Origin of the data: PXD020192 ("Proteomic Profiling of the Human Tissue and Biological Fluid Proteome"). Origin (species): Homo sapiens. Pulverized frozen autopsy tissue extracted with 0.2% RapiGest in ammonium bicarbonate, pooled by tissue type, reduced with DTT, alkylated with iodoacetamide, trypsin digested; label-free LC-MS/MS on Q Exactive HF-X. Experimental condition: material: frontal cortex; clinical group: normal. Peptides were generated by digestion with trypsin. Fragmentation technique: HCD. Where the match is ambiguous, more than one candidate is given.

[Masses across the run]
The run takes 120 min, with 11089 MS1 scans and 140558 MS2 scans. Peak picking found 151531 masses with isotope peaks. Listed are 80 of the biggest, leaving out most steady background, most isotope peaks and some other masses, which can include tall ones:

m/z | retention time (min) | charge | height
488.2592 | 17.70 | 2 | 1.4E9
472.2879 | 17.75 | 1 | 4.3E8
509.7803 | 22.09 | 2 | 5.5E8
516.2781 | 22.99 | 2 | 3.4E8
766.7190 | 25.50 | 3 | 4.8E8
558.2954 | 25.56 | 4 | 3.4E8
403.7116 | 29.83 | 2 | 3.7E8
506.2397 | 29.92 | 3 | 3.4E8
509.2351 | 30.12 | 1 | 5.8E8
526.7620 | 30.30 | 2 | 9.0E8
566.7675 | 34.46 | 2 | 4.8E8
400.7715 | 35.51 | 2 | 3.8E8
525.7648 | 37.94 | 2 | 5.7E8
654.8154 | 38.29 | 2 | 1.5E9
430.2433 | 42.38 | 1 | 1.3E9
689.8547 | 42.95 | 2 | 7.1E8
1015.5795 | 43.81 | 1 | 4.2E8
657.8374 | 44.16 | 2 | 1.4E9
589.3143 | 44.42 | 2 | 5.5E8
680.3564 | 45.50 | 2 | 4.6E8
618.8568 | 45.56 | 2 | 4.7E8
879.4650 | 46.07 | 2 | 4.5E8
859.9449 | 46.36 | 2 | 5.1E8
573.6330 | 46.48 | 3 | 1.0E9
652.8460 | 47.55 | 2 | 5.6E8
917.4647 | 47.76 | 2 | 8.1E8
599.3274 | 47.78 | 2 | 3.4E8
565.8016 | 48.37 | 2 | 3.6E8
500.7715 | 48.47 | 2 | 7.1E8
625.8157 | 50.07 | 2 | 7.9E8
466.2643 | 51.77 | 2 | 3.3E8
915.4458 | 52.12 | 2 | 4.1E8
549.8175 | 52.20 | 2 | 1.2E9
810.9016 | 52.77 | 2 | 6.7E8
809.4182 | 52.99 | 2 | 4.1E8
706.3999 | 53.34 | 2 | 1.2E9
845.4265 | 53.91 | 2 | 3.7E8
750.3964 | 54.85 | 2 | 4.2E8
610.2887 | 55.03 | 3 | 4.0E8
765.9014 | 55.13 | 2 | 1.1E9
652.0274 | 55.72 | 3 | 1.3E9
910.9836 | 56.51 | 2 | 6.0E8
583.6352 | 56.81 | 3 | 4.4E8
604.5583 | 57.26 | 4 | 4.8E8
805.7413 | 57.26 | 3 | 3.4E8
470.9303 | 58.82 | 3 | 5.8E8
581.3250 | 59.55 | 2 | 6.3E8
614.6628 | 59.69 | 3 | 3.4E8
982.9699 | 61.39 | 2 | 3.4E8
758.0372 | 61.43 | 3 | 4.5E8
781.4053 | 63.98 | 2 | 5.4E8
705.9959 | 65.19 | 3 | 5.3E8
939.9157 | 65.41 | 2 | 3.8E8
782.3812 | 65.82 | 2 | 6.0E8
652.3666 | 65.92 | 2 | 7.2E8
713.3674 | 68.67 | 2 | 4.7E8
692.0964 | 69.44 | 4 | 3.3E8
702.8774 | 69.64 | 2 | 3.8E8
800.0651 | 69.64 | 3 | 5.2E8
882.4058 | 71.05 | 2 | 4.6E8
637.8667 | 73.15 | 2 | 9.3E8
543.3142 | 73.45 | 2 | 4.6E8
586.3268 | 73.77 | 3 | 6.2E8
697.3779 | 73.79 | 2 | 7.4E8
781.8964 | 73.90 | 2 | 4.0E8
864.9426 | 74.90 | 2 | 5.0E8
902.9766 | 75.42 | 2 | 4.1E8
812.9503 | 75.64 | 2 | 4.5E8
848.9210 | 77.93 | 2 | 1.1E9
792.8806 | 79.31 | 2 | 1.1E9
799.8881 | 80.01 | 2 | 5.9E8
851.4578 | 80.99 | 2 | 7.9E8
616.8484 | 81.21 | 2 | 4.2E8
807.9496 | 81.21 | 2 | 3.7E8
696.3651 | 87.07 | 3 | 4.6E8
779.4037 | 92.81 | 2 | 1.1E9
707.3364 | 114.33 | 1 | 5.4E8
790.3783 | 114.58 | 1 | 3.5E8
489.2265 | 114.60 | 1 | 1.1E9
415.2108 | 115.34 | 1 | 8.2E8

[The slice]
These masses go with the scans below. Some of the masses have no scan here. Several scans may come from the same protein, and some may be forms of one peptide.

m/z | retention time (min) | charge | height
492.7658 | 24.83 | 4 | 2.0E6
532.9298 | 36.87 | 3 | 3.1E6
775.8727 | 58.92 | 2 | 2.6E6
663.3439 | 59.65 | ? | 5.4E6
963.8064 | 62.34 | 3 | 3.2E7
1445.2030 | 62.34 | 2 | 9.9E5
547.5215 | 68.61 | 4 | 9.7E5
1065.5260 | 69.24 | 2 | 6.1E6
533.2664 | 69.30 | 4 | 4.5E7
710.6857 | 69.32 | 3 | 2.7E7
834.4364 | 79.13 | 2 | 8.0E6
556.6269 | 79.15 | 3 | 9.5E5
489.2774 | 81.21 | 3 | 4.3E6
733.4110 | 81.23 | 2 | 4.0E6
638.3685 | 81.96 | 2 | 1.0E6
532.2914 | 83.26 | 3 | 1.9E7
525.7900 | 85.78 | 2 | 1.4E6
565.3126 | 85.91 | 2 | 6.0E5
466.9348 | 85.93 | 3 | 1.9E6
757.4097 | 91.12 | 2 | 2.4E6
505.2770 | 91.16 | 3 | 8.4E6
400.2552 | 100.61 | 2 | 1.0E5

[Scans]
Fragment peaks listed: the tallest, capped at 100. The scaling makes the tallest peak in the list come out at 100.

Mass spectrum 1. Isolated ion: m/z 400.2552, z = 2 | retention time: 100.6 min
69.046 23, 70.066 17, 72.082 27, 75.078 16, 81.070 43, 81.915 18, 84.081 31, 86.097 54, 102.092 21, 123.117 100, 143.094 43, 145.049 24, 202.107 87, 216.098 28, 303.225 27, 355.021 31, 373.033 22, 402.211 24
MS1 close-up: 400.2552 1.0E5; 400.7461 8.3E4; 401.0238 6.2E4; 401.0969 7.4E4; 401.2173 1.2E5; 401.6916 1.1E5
Identified fragments: imm. P at 70.066, imm. V at 72.082, imm. K-NH3 at 84.081, imm. L/I at 86.097, b2 at 216.098
Match: QSKVIPK - toss-up, 60%
From: Centromere protein C (CENPC, Q03188), if the peptide is right

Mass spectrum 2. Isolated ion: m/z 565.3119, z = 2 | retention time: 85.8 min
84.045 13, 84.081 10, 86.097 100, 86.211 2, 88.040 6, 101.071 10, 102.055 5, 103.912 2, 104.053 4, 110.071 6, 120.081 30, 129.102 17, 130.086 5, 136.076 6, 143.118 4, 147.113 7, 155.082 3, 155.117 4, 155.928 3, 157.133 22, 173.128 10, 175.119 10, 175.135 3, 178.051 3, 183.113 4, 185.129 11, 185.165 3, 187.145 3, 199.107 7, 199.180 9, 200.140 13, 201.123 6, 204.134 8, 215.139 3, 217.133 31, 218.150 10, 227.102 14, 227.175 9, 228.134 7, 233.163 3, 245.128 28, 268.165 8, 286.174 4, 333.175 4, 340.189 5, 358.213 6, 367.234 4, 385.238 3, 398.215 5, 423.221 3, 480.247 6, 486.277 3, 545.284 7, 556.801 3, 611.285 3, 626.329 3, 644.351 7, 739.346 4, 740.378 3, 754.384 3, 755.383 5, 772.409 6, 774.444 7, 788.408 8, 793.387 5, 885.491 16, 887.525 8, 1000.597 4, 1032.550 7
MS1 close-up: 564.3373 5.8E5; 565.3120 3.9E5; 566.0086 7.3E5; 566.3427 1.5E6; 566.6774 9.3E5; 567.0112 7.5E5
Identified fragments: imm. Q-NH3 at 84.045, imm. K-NH3 at 84.081, imm. L/I at 86.097, imm. Q at 101.071, imm. H at 110.071, imm. F at 120.081, y1-H2O at 129.102, y1-NH3 at 130.086, y1 at 147.113, int(QV-CO) at 200.140, y2 at 204.134, a2 at 217.133, int(QV) at 228.134, b2 at 245.128, b3 at 358.213, y4 at 398.215, b4 at 486.277, y5 at 545.284, parent-NH3^2 at 556.801, y6 at 644.351, y7-NH3 at 755.383, y7 at 772.409, y8 at 885.491, y9 at 1032.550
Match: PFLQVFGHGK - near certain, 99%
From: Solute carrier family 12 member 5 (SLC12A5, Q9H2X9) (or a close relative)

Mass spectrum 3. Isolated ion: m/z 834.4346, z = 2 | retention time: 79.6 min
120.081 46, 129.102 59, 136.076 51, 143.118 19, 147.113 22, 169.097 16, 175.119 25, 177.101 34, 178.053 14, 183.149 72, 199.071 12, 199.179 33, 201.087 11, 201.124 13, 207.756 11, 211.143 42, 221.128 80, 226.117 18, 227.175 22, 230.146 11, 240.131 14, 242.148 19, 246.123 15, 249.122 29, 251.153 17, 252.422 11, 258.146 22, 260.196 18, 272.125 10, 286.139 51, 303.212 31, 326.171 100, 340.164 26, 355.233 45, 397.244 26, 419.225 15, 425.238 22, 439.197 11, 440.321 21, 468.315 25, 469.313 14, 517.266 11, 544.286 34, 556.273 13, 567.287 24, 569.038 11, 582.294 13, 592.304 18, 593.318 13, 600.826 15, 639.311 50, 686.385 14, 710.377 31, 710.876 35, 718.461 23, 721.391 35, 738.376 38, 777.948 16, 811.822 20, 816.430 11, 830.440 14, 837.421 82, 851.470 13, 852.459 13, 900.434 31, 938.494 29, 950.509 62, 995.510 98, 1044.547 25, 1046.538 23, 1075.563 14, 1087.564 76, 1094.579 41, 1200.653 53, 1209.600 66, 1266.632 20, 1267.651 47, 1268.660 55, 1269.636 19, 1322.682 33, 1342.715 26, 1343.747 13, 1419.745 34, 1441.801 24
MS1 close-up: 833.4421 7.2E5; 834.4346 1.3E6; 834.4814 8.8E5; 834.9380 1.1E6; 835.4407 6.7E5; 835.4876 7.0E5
Identified fragments: imm. F at 120.081, y1-H2O at 129.102, imm. Y at 136.076, y1 at 147.113, a2 at 221.128, b2 at 249.122, y2-NH3 at 258.146, int(DVG) at 272.125, int(PLD) at 326.171, y4 at 419.225, int(PLDV) at 425.238, b5-H2O at 556.273, y5 at 582.294, y6 at 639.311, y14^2 at 710.377, y14^2+i at 710.876, y7 at 738.376, y8 at 851.470, y9 at 938.494, y10 at 995.510, y11 at 1094.579, y12 at 1209.600, y13 at 1322.682, y14 at 1419.745
Match: TFPLDVGSIVGYSGQK - near certain, 99%
From: Prolyl endopeptidase (PREP, P48147)
Apparently also in the isolation window: ILAGILHLGNVGFTSR (2+), giving y1 at 175.119, b2 at 227.175, b4 at 355.233, b5 at 468.315, y5 at 567.287, b7 at 718.461, y8 at 837.421, y9 at 950.509, y10 at 1087.564, y11 at 1200.653

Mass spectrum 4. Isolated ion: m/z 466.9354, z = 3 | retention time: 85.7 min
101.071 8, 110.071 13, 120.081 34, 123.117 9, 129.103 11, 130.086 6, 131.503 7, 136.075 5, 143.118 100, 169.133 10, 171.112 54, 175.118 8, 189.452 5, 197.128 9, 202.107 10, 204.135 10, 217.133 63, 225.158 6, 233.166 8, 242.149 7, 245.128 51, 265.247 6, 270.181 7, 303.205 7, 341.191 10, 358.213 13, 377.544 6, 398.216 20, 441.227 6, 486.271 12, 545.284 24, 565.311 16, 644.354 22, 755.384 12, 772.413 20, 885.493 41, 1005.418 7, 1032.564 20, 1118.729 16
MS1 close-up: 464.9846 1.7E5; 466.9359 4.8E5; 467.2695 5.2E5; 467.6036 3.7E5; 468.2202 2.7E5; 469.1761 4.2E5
Against scan 2, this peptide measures about 269.18 Da heavier. The two peak together, so the shorter may have broken off the longer in the ion source. The peaks in common include that scan's y2, y4, y5, y6, y7, y8 and y9.
Identified fragments: imm. Q at 101.071, imm. H at 110.071, imm. F at 120.081, y1-H2O at 129.103, y1-NH3 at 130.086, a2 at 143.118, int(VP-CO) at 169.133, b2 at 171.112, int(VP) at 197.128, y2 at 204.135, int(PF-CO) at 217.133, int(LQ) at 242.149, int(PF) at 245.128, b3 at 270.181, y3 at 341.191, int(PFL) at 358.213, y4 at 398.216, int(VFGH) at 441.227, int(PFLQ) at 486.271, y5 at 545.284, y10^2 at 565.311, y6 at 644.354, y7-NH3 at 755.384, y7 at 772.413, y8 at 885.493, y9 at 1032.564
Match: GIVPFLQVFGHGK - near certain, 99%
From: Solute carrier family 12 member 5 (SLC12A5, Q9H2X9) (or a close relative)

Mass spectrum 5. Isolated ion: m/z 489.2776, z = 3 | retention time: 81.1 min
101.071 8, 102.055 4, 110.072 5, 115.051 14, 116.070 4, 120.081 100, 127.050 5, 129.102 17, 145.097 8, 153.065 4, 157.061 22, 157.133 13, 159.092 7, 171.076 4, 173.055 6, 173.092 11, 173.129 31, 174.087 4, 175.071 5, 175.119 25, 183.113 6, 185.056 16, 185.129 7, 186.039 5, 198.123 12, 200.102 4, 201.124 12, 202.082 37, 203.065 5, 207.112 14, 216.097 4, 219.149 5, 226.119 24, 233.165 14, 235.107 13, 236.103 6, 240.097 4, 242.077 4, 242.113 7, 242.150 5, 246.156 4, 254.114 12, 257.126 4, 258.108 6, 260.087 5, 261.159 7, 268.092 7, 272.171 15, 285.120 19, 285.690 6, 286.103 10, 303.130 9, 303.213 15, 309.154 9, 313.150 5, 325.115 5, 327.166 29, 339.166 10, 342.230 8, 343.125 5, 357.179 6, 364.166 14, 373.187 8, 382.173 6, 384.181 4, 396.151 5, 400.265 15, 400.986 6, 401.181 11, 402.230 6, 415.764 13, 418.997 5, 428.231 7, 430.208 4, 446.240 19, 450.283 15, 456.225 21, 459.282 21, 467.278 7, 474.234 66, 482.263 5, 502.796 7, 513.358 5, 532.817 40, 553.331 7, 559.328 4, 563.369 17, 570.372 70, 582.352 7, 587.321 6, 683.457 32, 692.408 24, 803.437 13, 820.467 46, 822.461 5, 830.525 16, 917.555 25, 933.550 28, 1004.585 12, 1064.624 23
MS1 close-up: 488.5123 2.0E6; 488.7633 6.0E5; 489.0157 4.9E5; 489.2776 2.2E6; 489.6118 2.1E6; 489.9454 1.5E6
Identified fragments: imm. F at 120.081, a2 at 174.087, y1 at 175.119, b2-NH3 at 185.056, b2 at 202.082, y2 at 272.171, b3-H2O at 285.120, y5^2 at 285.690, b3-NH3 at 286.103, b3 at 303.130, y6^2 at 342.230, int(FSF-H2O) at 364.166, int(FSF) at 382.173, y3 at 400.265, y7^2 at 415.764, y8^2 at 459.282, y9^2 at 532.817, y5 at 570.372, y10^2 at 582.352, y6 at 683.457, y7 at 830.525, y8 at 917.555, y9 at 1064.624
Match: SNTVFSFLGLKPR - near certain, 99%
From: SH3 domain-binding glutamic acid-rich-like protein 2 (SH3BGRL2, Q9UJC5)

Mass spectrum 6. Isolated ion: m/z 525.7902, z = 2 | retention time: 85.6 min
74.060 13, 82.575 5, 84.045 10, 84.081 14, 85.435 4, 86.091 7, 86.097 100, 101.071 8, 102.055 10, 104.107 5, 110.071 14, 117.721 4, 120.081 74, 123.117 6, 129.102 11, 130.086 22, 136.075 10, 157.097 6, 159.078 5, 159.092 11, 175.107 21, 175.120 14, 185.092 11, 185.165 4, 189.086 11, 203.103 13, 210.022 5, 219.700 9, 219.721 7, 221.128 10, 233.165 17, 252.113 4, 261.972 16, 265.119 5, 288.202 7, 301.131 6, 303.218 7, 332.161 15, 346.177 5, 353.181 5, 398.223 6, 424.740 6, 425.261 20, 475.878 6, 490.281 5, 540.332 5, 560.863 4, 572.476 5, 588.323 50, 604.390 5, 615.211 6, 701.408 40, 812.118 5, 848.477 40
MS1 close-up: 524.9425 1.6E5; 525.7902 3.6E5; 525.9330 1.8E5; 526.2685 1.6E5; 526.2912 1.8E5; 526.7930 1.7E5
Identified fragments: a1 at 74.060, imm. L/I at 86.097, imm. H at 110.071, imm. F at 120.081, imm. Y at 136.075, a2 at 175.107, y1 at 175.120, b2-H2O at 185.092, b2 at 203.103, y2 at 288.202, int(YH) at 301.131, b3-H2O at 332.161, y6^2 at 424.740, y3 at 425.261, y4 at 588.323, y5 at 701.408, y6 at 848.477
Match: TTFLYHLR - near certain, 99%
From: Solute carrier family 12 member 5 (SLC12A5, Q9H2X9)

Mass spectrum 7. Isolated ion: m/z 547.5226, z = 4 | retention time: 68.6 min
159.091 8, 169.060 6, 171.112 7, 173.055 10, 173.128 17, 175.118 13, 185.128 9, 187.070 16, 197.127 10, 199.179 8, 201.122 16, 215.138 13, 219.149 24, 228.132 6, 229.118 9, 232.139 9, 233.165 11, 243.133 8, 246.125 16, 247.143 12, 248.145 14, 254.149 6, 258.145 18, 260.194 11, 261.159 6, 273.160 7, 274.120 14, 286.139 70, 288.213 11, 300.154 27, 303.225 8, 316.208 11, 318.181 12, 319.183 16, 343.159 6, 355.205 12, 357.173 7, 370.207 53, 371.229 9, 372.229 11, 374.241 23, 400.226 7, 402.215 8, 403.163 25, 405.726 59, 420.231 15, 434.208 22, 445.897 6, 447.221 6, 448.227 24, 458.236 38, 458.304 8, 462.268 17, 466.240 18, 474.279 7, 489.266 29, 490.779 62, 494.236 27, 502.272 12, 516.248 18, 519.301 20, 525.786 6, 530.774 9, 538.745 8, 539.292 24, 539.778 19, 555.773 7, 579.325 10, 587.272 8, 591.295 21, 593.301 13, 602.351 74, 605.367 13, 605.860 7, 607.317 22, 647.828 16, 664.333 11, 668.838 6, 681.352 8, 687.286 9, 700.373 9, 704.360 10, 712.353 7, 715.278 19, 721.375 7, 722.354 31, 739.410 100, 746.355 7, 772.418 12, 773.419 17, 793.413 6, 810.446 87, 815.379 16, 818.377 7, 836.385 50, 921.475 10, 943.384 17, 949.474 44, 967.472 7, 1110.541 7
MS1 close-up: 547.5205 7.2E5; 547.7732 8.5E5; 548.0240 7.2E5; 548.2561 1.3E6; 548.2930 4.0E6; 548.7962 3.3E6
Identified fragments: a2 at 246.125, b2 at 274.120, b3 at 403.163, b4 at 516.248, y8^2 at 555.773, y9^2 at 591.295, y10^2 at 647.828, y5-NH3 at 664.333, y5 at 681.352, y11^2 at 712.353, b6-H2O at 746.355, b13^2 at 818.377, y8 at 1110.541
Match: C[+57.0215]LELFTELAEDK[+57.0215]ENYKK - long shot, 20%; or C[+57.0215]LELFTELAE[+57.0215]DKENYKK - long shot, 10%; or C[+57.0215]LELFTELAED[+57.0215]KENYKK - long shot, 10%
The fragments leave the site open.
From: Heat shock protein HSP 90-alpha (HSP90AA1, P07900), if the peptide is right

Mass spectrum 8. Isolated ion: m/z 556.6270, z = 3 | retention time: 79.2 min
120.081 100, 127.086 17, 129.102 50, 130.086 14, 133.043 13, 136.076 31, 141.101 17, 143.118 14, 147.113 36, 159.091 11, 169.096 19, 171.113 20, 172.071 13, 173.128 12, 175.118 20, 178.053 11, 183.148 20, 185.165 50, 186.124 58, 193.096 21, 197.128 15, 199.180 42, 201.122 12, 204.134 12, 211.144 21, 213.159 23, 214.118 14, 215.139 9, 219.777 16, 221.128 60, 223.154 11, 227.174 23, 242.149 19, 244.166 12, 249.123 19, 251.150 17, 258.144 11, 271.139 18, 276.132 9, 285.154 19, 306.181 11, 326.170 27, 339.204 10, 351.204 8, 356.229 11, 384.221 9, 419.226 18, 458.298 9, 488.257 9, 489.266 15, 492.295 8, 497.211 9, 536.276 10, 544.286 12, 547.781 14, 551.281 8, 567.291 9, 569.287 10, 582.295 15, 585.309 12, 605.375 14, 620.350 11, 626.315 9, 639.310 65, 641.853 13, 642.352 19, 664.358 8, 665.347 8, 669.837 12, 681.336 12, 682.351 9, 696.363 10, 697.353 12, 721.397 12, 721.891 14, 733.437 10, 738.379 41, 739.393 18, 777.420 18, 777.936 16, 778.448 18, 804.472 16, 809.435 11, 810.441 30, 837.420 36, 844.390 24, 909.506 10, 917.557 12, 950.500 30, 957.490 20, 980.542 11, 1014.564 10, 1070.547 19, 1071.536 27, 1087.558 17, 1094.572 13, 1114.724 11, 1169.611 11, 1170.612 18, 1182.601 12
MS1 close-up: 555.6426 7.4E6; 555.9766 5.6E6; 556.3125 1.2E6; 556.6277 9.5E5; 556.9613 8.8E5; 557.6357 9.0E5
Same neutral mass as scan 3, in a different charge state and at about the same time. The peaks in common include that scan's b2, y1, y4, y5, y6, y7 and y11.
Identified fragments: imm. F at 120.081, y1-H2O at 129.102, y1-NH3 at 130.086, imm. Y at 136.076, y1 at 147.113, a2 at 221.128, b2 at 249.123, y2-NH3 at 258.144, int(PLD) at 326.170, y4 at 419.226, y5 at 582.295, y6 at 639.310, y7 at 738.379, y11 at 1094.572
Match: TFPLDVGSIVGYSGQK - very likely, 90%
From: Prolyl endopeptidase (PREP, P48147)

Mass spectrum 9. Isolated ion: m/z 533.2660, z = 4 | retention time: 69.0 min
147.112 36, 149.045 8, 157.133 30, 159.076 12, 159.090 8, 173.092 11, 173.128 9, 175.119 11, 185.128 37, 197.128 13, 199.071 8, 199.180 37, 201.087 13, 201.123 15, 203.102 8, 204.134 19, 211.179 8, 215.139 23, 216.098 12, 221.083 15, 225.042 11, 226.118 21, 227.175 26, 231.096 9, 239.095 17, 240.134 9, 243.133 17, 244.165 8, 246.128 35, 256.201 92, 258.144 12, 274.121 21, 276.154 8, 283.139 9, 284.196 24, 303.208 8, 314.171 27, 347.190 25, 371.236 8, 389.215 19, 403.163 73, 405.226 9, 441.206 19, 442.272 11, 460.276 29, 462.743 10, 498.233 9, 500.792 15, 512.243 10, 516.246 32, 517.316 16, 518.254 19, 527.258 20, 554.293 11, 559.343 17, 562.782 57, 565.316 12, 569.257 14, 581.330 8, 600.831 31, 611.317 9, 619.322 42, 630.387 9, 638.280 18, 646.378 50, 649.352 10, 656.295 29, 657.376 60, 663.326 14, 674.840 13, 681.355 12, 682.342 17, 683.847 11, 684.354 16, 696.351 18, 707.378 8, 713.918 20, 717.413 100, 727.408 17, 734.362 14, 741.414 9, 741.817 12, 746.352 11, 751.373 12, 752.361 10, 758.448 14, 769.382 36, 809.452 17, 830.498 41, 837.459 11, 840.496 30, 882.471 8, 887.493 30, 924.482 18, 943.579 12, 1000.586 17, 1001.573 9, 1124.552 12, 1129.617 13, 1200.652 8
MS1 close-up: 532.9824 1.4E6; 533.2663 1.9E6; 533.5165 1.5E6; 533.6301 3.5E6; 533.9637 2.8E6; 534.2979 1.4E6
Identified fragments: y1 at 147.112, a2 at 246.128, b2 at 274.121, int(ELA) at 314.171, b3 at 403.163, y6^2 at 405.226, y7^2 at 462.743, b4-H2O at 498.233, b4 at 516.246, y8-H2O^2 at 518.254, y8^2 at 527.258, y9^2 at 562.782, y10^2 at 619.322, b5 at 663.326, y11-H2O^2 at 674.840, y5 at 681.355, y11^2 at 683.847, y11^2+i at 684.354, y12^2 at 734.362, b6-H2O at 746.352, y6 at 809.452, y7 at 924.482, y9 at 1124.552
Match: C[+57.0215]LELFTELAEDKENYKK - near certain, 99%
From: Heat shock protein HSP 90-alpha (HSP90AA1, P07900)

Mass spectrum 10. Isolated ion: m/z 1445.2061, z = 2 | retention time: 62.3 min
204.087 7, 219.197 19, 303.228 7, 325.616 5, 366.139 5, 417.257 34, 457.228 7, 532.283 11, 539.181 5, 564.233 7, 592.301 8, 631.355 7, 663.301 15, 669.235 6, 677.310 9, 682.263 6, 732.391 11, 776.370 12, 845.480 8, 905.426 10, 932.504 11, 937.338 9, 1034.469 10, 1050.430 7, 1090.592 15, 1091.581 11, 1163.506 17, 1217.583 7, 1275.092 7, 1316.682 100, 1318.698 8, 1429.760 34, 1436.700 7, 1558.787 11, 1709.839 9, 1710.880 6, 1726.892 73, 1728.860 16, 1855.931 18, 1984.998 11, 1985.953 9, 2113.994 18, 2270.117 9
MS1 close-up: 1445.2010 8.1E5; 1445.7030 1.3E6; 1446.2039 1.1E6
Identified fragments: y3 at 417.257, b4 at 457.228, y4 at 532.283, y5 at 631.355, b6 at 677.310, y6 at 732.391, b7 at 776.370, y7 at 845.480, b8 at 905.426, y8 at 932.504, b9 at 1034.469, y10 at 1090.592, b10 at 1163.506, y12 at 1316.682, y13 at 1429.760, parent-NH3^2 at 1436.700, y14 at 1558.787, y16-NH3 at 1709.839, y16 at 1726.892, y17 at 1855.931, y18 at 1984.998, y19 at 2113.994, y21 at 2270.117
Match: LIDDYGVEEEPAELPEGTSLTVDNKR - near certain, 99%
From: Transcriptional activator protein Pur-alpha (PURA, Q00577)

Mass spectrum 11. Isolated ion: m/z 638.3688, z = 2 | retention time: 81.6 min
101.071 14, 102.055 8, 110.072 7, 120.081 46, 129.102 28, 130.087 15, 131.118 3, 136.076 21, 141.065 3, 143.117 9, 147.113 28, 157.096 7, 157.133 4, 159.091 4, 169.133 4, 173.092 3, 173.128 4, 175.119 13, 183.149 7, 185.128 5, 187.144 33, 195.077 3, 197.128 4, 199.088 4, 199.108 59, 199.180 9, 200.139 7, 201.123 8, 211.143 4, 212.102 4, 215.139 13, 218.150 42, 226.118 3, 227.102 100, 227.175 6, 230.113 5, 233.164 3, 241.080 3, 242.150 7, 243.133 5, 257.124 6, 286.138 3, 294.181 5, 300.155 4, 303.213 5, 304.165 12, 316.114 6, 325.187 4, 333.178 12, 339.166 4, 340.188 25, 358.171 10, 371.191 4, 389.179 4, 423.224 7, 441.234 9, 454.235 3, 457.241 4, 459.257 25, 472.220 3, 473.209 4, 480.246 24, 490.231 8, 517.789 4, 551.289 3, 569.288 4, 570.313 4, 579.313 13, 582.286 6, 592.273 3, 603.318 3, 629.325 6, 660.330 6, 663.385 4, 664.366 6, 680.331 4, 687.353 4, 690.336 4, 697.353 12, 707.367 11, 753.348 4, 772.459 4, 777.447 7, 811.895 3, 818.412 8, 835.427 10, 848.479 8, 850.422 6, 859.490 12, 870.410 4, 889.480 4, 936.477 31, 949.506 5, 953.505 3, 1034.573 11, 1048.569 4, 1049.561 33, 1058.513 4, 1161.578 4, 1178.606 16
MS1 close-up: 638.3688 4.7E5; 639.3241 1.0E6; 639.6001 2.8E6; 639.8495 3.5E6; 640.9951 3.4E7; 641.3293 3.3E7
Identified fragments: imm. Q at 101.071, imm. F at 120.081, a2 at 129.102, y1-NH3 at 130.087, y1 at 147.113, b2 at 157.096, b3 at 304.165, y4 at 459.257, y7 at 772.459, y8 at 859.490
Match: VGFLSSLLPQSK - toss-up, 55%
From: WD repeat-containing protein 91 (WDR91, A4D1P6), if the peptide is right

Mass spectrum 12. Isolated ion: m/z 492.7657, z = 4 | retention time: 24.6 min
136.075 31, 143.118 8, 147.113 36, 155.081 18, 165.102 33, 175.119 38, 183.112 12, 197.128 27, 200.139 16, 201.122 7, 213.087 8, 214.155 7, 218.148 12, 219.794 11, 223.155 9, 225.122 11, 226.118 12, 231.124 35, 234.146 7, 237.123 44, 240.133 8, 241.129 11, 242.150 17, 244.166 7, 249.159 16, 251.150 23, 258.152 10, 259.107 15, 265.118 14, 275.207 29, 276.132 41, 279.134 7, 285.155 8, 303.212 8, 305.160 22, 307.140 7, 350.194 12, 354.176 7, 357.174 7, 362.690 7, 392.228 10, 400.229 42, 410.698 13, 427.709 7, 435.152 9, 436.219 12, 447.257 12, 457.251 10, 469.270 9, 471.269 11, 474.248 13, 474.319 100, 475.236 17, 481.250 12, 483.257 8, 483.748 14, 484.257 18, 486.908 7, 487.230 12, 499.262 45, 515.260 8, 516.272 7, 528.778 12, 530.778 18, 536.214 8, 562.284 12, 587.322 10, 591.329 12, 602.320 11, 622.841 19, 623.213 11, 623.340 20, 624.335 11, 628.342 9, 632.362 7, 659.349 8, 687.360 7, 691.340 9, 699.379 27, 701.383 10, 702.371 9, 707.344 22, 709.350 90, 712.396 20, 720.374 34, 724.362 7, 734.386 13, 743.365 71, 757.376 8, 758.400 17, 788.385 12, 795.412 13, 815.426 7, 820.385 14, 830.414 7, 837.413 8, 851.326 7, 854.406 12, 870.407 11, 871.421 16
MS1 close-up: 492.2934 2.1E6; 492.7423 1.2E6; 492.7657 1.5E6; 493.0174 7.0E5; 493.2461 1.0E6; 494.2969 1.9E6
Identified fragments: y1 at 147.113, y2-H2O at 200.139, y2-NH3 at 201.122, y2 at 218.148, b2-NH3 at 241.129, b2 at 258.152, b7-NH3^2 at 354.176, b7^2 at 362.690, y5-H2O at 469.270, a5 at 471.269, b10-H2O^2 at 474.248, b5-H2O at 481.250, b10^2 at 483.257, b5 at 499.262, y12^2 at 530.778, y13^2 at 587.322, y14^2 at 622.841, y14^2+i at 623.340, b7-NH3 at 707.344, y8 at 712.396, b7 at 724.362, b8 at 795.412
Match: TRPGSPQALGGPHGPAPATAK - very likely, 90%
From: Caskin-1 (CASKIN1, Q8WXD9)

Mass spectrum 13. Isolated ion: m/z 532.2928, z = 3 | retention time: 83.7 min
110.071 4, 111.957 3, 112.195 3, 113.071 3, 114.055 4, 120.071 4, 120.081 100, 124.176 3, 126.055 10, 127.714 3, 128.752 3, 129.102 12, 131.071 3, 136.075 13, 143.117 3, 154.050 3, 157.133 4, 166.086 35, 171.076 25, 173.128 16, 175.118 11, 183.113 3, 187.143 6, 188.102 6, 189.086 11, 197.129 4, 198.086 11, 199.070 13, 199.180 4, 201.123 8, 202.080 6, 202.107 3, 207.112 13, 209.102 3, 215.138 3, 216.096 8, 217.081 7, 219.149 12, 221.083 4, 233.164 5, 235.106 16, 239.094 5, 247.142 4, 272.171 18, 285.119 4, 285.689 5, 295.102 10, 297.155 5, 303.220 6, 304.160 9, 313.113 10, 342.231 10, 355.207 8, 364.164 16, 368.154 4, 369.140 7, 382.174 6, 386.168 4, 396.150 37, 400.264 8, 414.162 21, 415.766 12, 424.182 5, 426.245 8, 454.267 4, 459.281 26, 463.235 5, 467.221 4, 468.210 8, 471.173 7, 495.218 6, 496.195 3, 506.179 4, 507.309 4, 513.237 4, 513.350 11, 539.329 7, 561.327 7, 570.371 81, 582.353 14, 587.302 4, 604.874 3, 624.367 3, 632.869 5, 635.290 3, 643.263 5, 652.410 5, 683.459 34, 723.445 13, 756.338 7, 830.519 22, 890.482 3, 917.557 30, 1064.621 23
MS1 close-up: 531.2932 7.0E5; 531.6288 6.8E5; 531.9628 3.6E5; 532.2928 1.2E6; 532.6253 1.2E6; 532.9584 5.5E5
Against scan 5, the neutral mass is about 129.05 Da heavier. Recurring here: that scan's y6, y6^2, y7, y7^2, y8, y8^2, y9 and y10^2.
Identified fragments: imm. F at 120.081, int(TV-CO) at 173.128, y1 at 175.118, int(TV-H2O) at 183.113, int(NT-CO) at 188.102, a2 at 189.086, int(NT-H2O) at 198.086, b2-H2O at 199.070, int(TV) at 201.123, int(SN) at 202.080, int(FS-CO) at 207.112, int(NT) at 216.096, b2 at 217.081, int(VF-CO) at 219.149, int(FS) at 235.106, int(VF) at 247.142, y2 at 272.171, y5^2 at 285.689, b3-H2O at 313.113, y6^2 at 342.231, int(FSF-H2O) at 364.164, int(FSF) at 382.174, y3 at 400.264, b4-H2O at 414.162, y7^2 at 415.766, y8^2 at 459.281, b5-H2O at 513.237, y4 at 513.350, y5 at 570.371, y10^2 at 582.353, y11-NH3^2 at 624.367, y11^2 at 632.869, y6 at 683.459, y7 at 830.519, y8 at 917.557, y9 at 1064.621
Match: ESNTVFSFLGLKPR - near certain, 99%
From: SH3 domain-binding glutamic acid-rich-like protein 2 (SH3BGRL2, Q9UJC5)

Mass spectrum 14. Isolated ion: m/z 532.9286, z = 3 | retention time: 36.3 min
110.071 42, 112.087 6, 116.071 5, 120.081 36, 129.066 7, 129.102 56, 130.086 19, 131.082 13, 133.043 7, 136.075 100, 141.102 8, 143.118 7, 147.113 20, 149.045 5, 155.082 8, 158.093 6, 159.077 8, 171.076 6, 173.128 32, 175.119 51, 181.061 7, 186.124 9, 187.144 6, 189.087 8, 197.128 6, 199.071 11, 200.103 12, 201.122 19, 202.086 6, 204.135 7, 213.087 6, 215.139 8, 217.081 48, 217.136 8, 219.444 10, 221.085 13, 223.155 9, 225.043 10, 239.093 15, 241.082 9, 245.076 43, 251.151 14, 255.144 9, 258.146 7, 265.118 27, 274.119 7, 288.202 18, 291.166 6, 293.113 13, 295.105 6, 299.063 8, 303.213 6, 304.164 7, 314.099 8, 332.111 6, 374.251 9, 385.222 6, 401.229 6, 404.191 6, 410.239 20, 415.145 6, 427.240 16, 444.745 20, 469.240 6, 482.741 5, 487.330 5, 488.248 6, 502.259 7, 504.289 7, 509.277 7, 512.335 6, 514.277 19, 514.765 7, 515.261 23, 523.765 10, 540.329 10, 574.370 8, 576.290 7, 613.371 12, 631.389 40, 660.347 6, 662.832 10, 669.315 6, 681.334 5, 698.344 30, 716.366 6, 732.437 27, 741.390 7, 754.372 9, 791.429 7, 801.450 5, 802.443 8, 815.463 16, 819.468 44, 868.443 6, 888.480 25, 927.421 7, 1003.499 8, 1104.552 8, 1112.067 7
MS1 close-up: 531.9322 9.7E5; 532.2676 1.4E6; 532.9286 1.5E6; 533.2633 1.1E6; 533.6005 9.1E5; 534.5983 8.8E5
Identified fragments: y1-H2O at 129.102, y1-NH3 at 130.086, imm. Y at 136.075, y1 at 147.113, y2-H2O at 186.124, y2 at 204.135, a2 at 265.118, y3 at 291.166, b2 at 293.113, y8^2 at 444.745, y9^2 at 502.259, y5 at 576.290, y7 at 791.429, y8 at 888.480, y9 at 1003.499, y10 at 1104.552
Match: YESLTDPSKLD[+57.0215]SGK - toss-up, 45%; or YESLTDPSK[+57.0215]LDSGK - long shot, 25%
The fragments leave the site open.
From: Heat shock protein HSP 90-alpha (HSP90AA1, P07900) (or a close relative), if the peptide is right

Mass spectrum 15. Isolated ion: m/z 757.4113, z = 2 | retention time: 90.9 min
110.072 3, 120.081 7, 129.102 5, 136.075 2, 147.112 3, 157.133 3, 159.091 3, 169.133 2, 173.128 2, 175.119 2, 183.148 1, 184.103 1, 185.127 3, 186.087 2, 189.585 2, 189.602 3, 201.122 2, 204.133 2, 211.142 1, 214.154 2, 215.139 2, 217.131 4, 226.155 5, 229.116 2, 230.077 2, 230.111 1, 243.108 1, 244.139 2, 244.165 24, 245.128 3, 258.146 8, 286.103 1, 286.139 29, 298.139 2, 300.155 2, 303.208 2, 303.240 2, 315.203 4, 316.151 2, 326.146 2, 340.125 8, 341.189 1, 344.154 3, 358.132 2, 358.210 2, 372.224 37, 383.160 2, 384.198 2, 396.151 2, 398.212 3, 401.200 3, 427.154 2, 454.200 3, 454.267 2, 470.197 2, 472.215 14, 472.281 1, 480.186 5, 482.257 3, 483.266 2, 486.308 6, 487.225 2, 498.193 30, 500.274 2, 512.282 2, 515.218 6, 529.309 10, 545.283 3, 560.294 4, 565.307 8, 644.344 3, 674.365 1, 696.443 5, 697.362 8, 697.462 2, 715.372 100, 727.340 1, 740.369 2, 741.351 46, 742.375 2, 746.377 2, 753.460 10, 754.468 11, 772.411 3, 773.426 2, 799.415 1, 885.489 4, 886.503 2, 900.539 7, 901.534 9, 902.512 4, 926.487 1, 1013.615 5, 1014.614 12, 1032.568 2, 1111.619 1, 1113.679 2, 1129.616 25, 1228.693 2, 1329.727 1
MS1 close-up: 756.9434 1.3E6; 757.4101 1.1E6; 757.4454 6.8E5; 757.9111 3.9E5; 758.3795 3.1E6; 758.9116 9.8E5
Compared with scan 4, this peptide measures about 115.02 Da heavier. The peaks in common include that scan's y3, y4, y5, y6, y7, y8, y9 and y10^2. Moved by the same mass: that scan's b2 to 286.139 (b3 here).
Identified fragments: imm. H at 110.072, imm. F at 120.081, y1-H2O at 129.102, y1 at 147.112, y2 at 204.133, a3 at 258.146, b3 at 286.139, y3 at 341.189, y4 at 398.212, a5 at 454.267, b5 at 482.257, y5 at 545.283, y10^2 at 565.307, y6 at 644.344, y7 at 772.411, y8 at 885.489, y9 at 1032.568, y10 at 1129.616, y11 at 1228.693
Match: DGIVPFLQVFGHGK - near certain, 99%
From: Solute carrier family 12 member 5 (SLC12A5, Q9H2X9) (or a close relative)

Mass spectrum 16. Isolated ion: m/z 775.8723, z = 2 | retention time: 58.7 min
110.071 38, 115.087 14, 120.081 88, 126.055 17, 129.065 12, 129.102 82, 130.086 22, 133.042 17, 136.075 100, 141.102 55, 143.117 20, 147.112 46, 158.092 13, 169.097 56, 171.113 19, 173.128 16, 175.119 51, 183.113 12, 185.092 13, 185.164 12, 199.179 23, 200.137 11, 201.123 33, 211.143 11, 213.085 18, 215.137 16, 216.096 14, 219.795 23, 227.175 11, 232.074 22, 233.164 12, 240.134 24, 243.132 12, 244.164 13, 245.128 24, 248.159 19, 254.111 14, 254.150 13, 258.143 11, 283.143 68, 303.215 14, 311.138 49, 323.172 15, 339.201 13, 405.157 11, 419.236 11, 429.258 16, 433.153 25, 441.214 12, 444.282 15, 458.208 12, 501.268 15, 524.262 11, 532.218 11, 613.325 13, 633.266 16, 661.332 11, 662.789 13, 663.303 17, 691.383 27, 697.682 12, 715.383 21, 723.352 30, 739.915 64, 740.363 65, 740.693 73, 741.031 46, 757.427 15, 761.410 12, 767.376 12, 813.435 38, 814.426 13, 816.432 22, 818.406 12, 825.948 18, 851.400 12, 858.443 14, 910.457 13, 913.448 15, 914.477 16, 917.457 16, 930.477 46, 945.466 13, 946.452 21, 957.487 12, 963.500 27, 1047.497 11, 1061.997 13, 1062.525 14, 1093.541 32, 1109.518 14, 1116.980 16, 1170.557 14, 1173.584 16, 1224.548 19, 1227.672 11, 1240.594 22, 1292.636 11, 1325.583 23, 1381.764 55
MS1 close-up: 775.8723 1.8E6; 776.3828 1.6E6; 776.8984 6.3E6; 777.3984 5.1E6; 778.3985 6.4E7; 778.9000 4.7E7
Identified fragments: imm. F at 120.081, imm. Y at 136.075, y1-NH3 at 158.092, y1 at 175.119, a2 at 283.143, b2 at 311.138, b3 at 458.208, y6 at 715.383, y7 at 816.432, y8-NH3 at 913.448, y8 at 930.477, y9 at 1093.541, y10 at 1240.594
Match: FYFYNTGLQNQR - very likely, 90%
From: Prolyl endopeptidase (PREP, P48147)

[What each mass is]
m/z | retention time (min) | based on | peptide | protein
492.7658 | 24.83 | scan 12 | TRPGSPQALGGPHGPAPATAK | CASKIN1
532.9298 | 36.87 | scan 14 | YESLTDPSKLD[+57.0215]SGK (only a guess) | HSP90AA1 (or a close relative), if the peptide is right
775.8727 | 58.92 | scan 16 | FYFYNTGLQNQR | PREP
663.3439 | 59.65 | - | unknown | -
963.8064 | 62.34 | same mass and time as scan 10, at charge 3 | LIDDYGVEEEPAELPEGTSLTVDNKR | PURA
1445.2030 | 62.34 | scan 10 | LIDDYGVEEEPAELPEGTSLTVDNKR | PURA
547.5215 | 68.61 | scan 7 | C[+57.0215]LELFTELAEDK[+57.0215]ENYKK (only a guess) | HSP90AA1, if the peptide is right
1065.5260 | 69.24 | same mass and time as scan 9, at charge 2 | C[+57.0215]LELFTELAEDKENYKK | HSP90AA1
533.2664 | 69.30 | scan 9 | C[+57.0215]LELFTELAEDKENYKK | HSP90AA1
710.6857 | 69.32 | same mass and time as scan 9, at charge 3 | C[+57.0215]LELFTELAEDKENYKK | HSP90AA1
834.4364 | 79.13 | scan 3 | TFPLDVGSIVGYSGQK | PREP
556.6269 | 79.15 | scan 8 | TFPLDVGSIVGYSGQK | PREP
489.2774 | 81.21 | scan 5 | SNTVFSFLGLKPR | SH3BGRL2
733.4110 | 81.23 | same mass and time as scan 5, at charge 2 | SNTVFSFLGLKPR | SH3BGRL2
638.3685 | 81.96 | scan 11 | VGFLSSLLPQSK (uncertain) | WDR91, if the peptide is right
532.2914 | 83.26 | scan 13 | ESNTVFSFLGLKPR | SH3BGRL2
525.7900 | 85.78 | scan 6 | TTFLYHLR | SLC12A5
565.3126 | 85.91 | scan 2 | PFLQVFGHGK | SLC12A5 (or a close relative)
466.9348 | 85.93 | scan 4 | GIVPFLQVFGHGK | SLC12A5 (or a close relative)
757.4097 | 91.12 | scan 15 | DGIVPFLQVFGHGK | SLC12A5 (or a close relative)
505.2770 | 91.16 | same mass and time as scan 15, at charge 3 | DGIVPFLQVFGHGK | SLC12A5 (or a close relative)
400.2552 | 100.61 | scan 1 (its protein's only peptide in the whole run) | QSKVIPK (uncertain) | CENPC, if the peptide is right (rests on one peptide)

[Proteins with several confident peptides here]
- Scans 2, 4, 6 and 15: 4 peptides of Solute carrier family 12 member 5 (SLC12A5, Q9H2X9). These scans cover residues 539-552 and 899-906 of its 1139 residues. 3 of the peptides could also come from a close relative.
- Scans 3, 8 and 16: 2 peptides of Prolyl endopeptidase (PREP, P48147). These scans cover residues 87-98 and 374-389 of its 710 residues.
- Scans 5 and 13: 2 peptides of SH3 domain-binding glutamic acid-rich-like protein 2 (SH3BGRL2, Q9UJC5). These scans cover residues 87-100 of its 107 residues.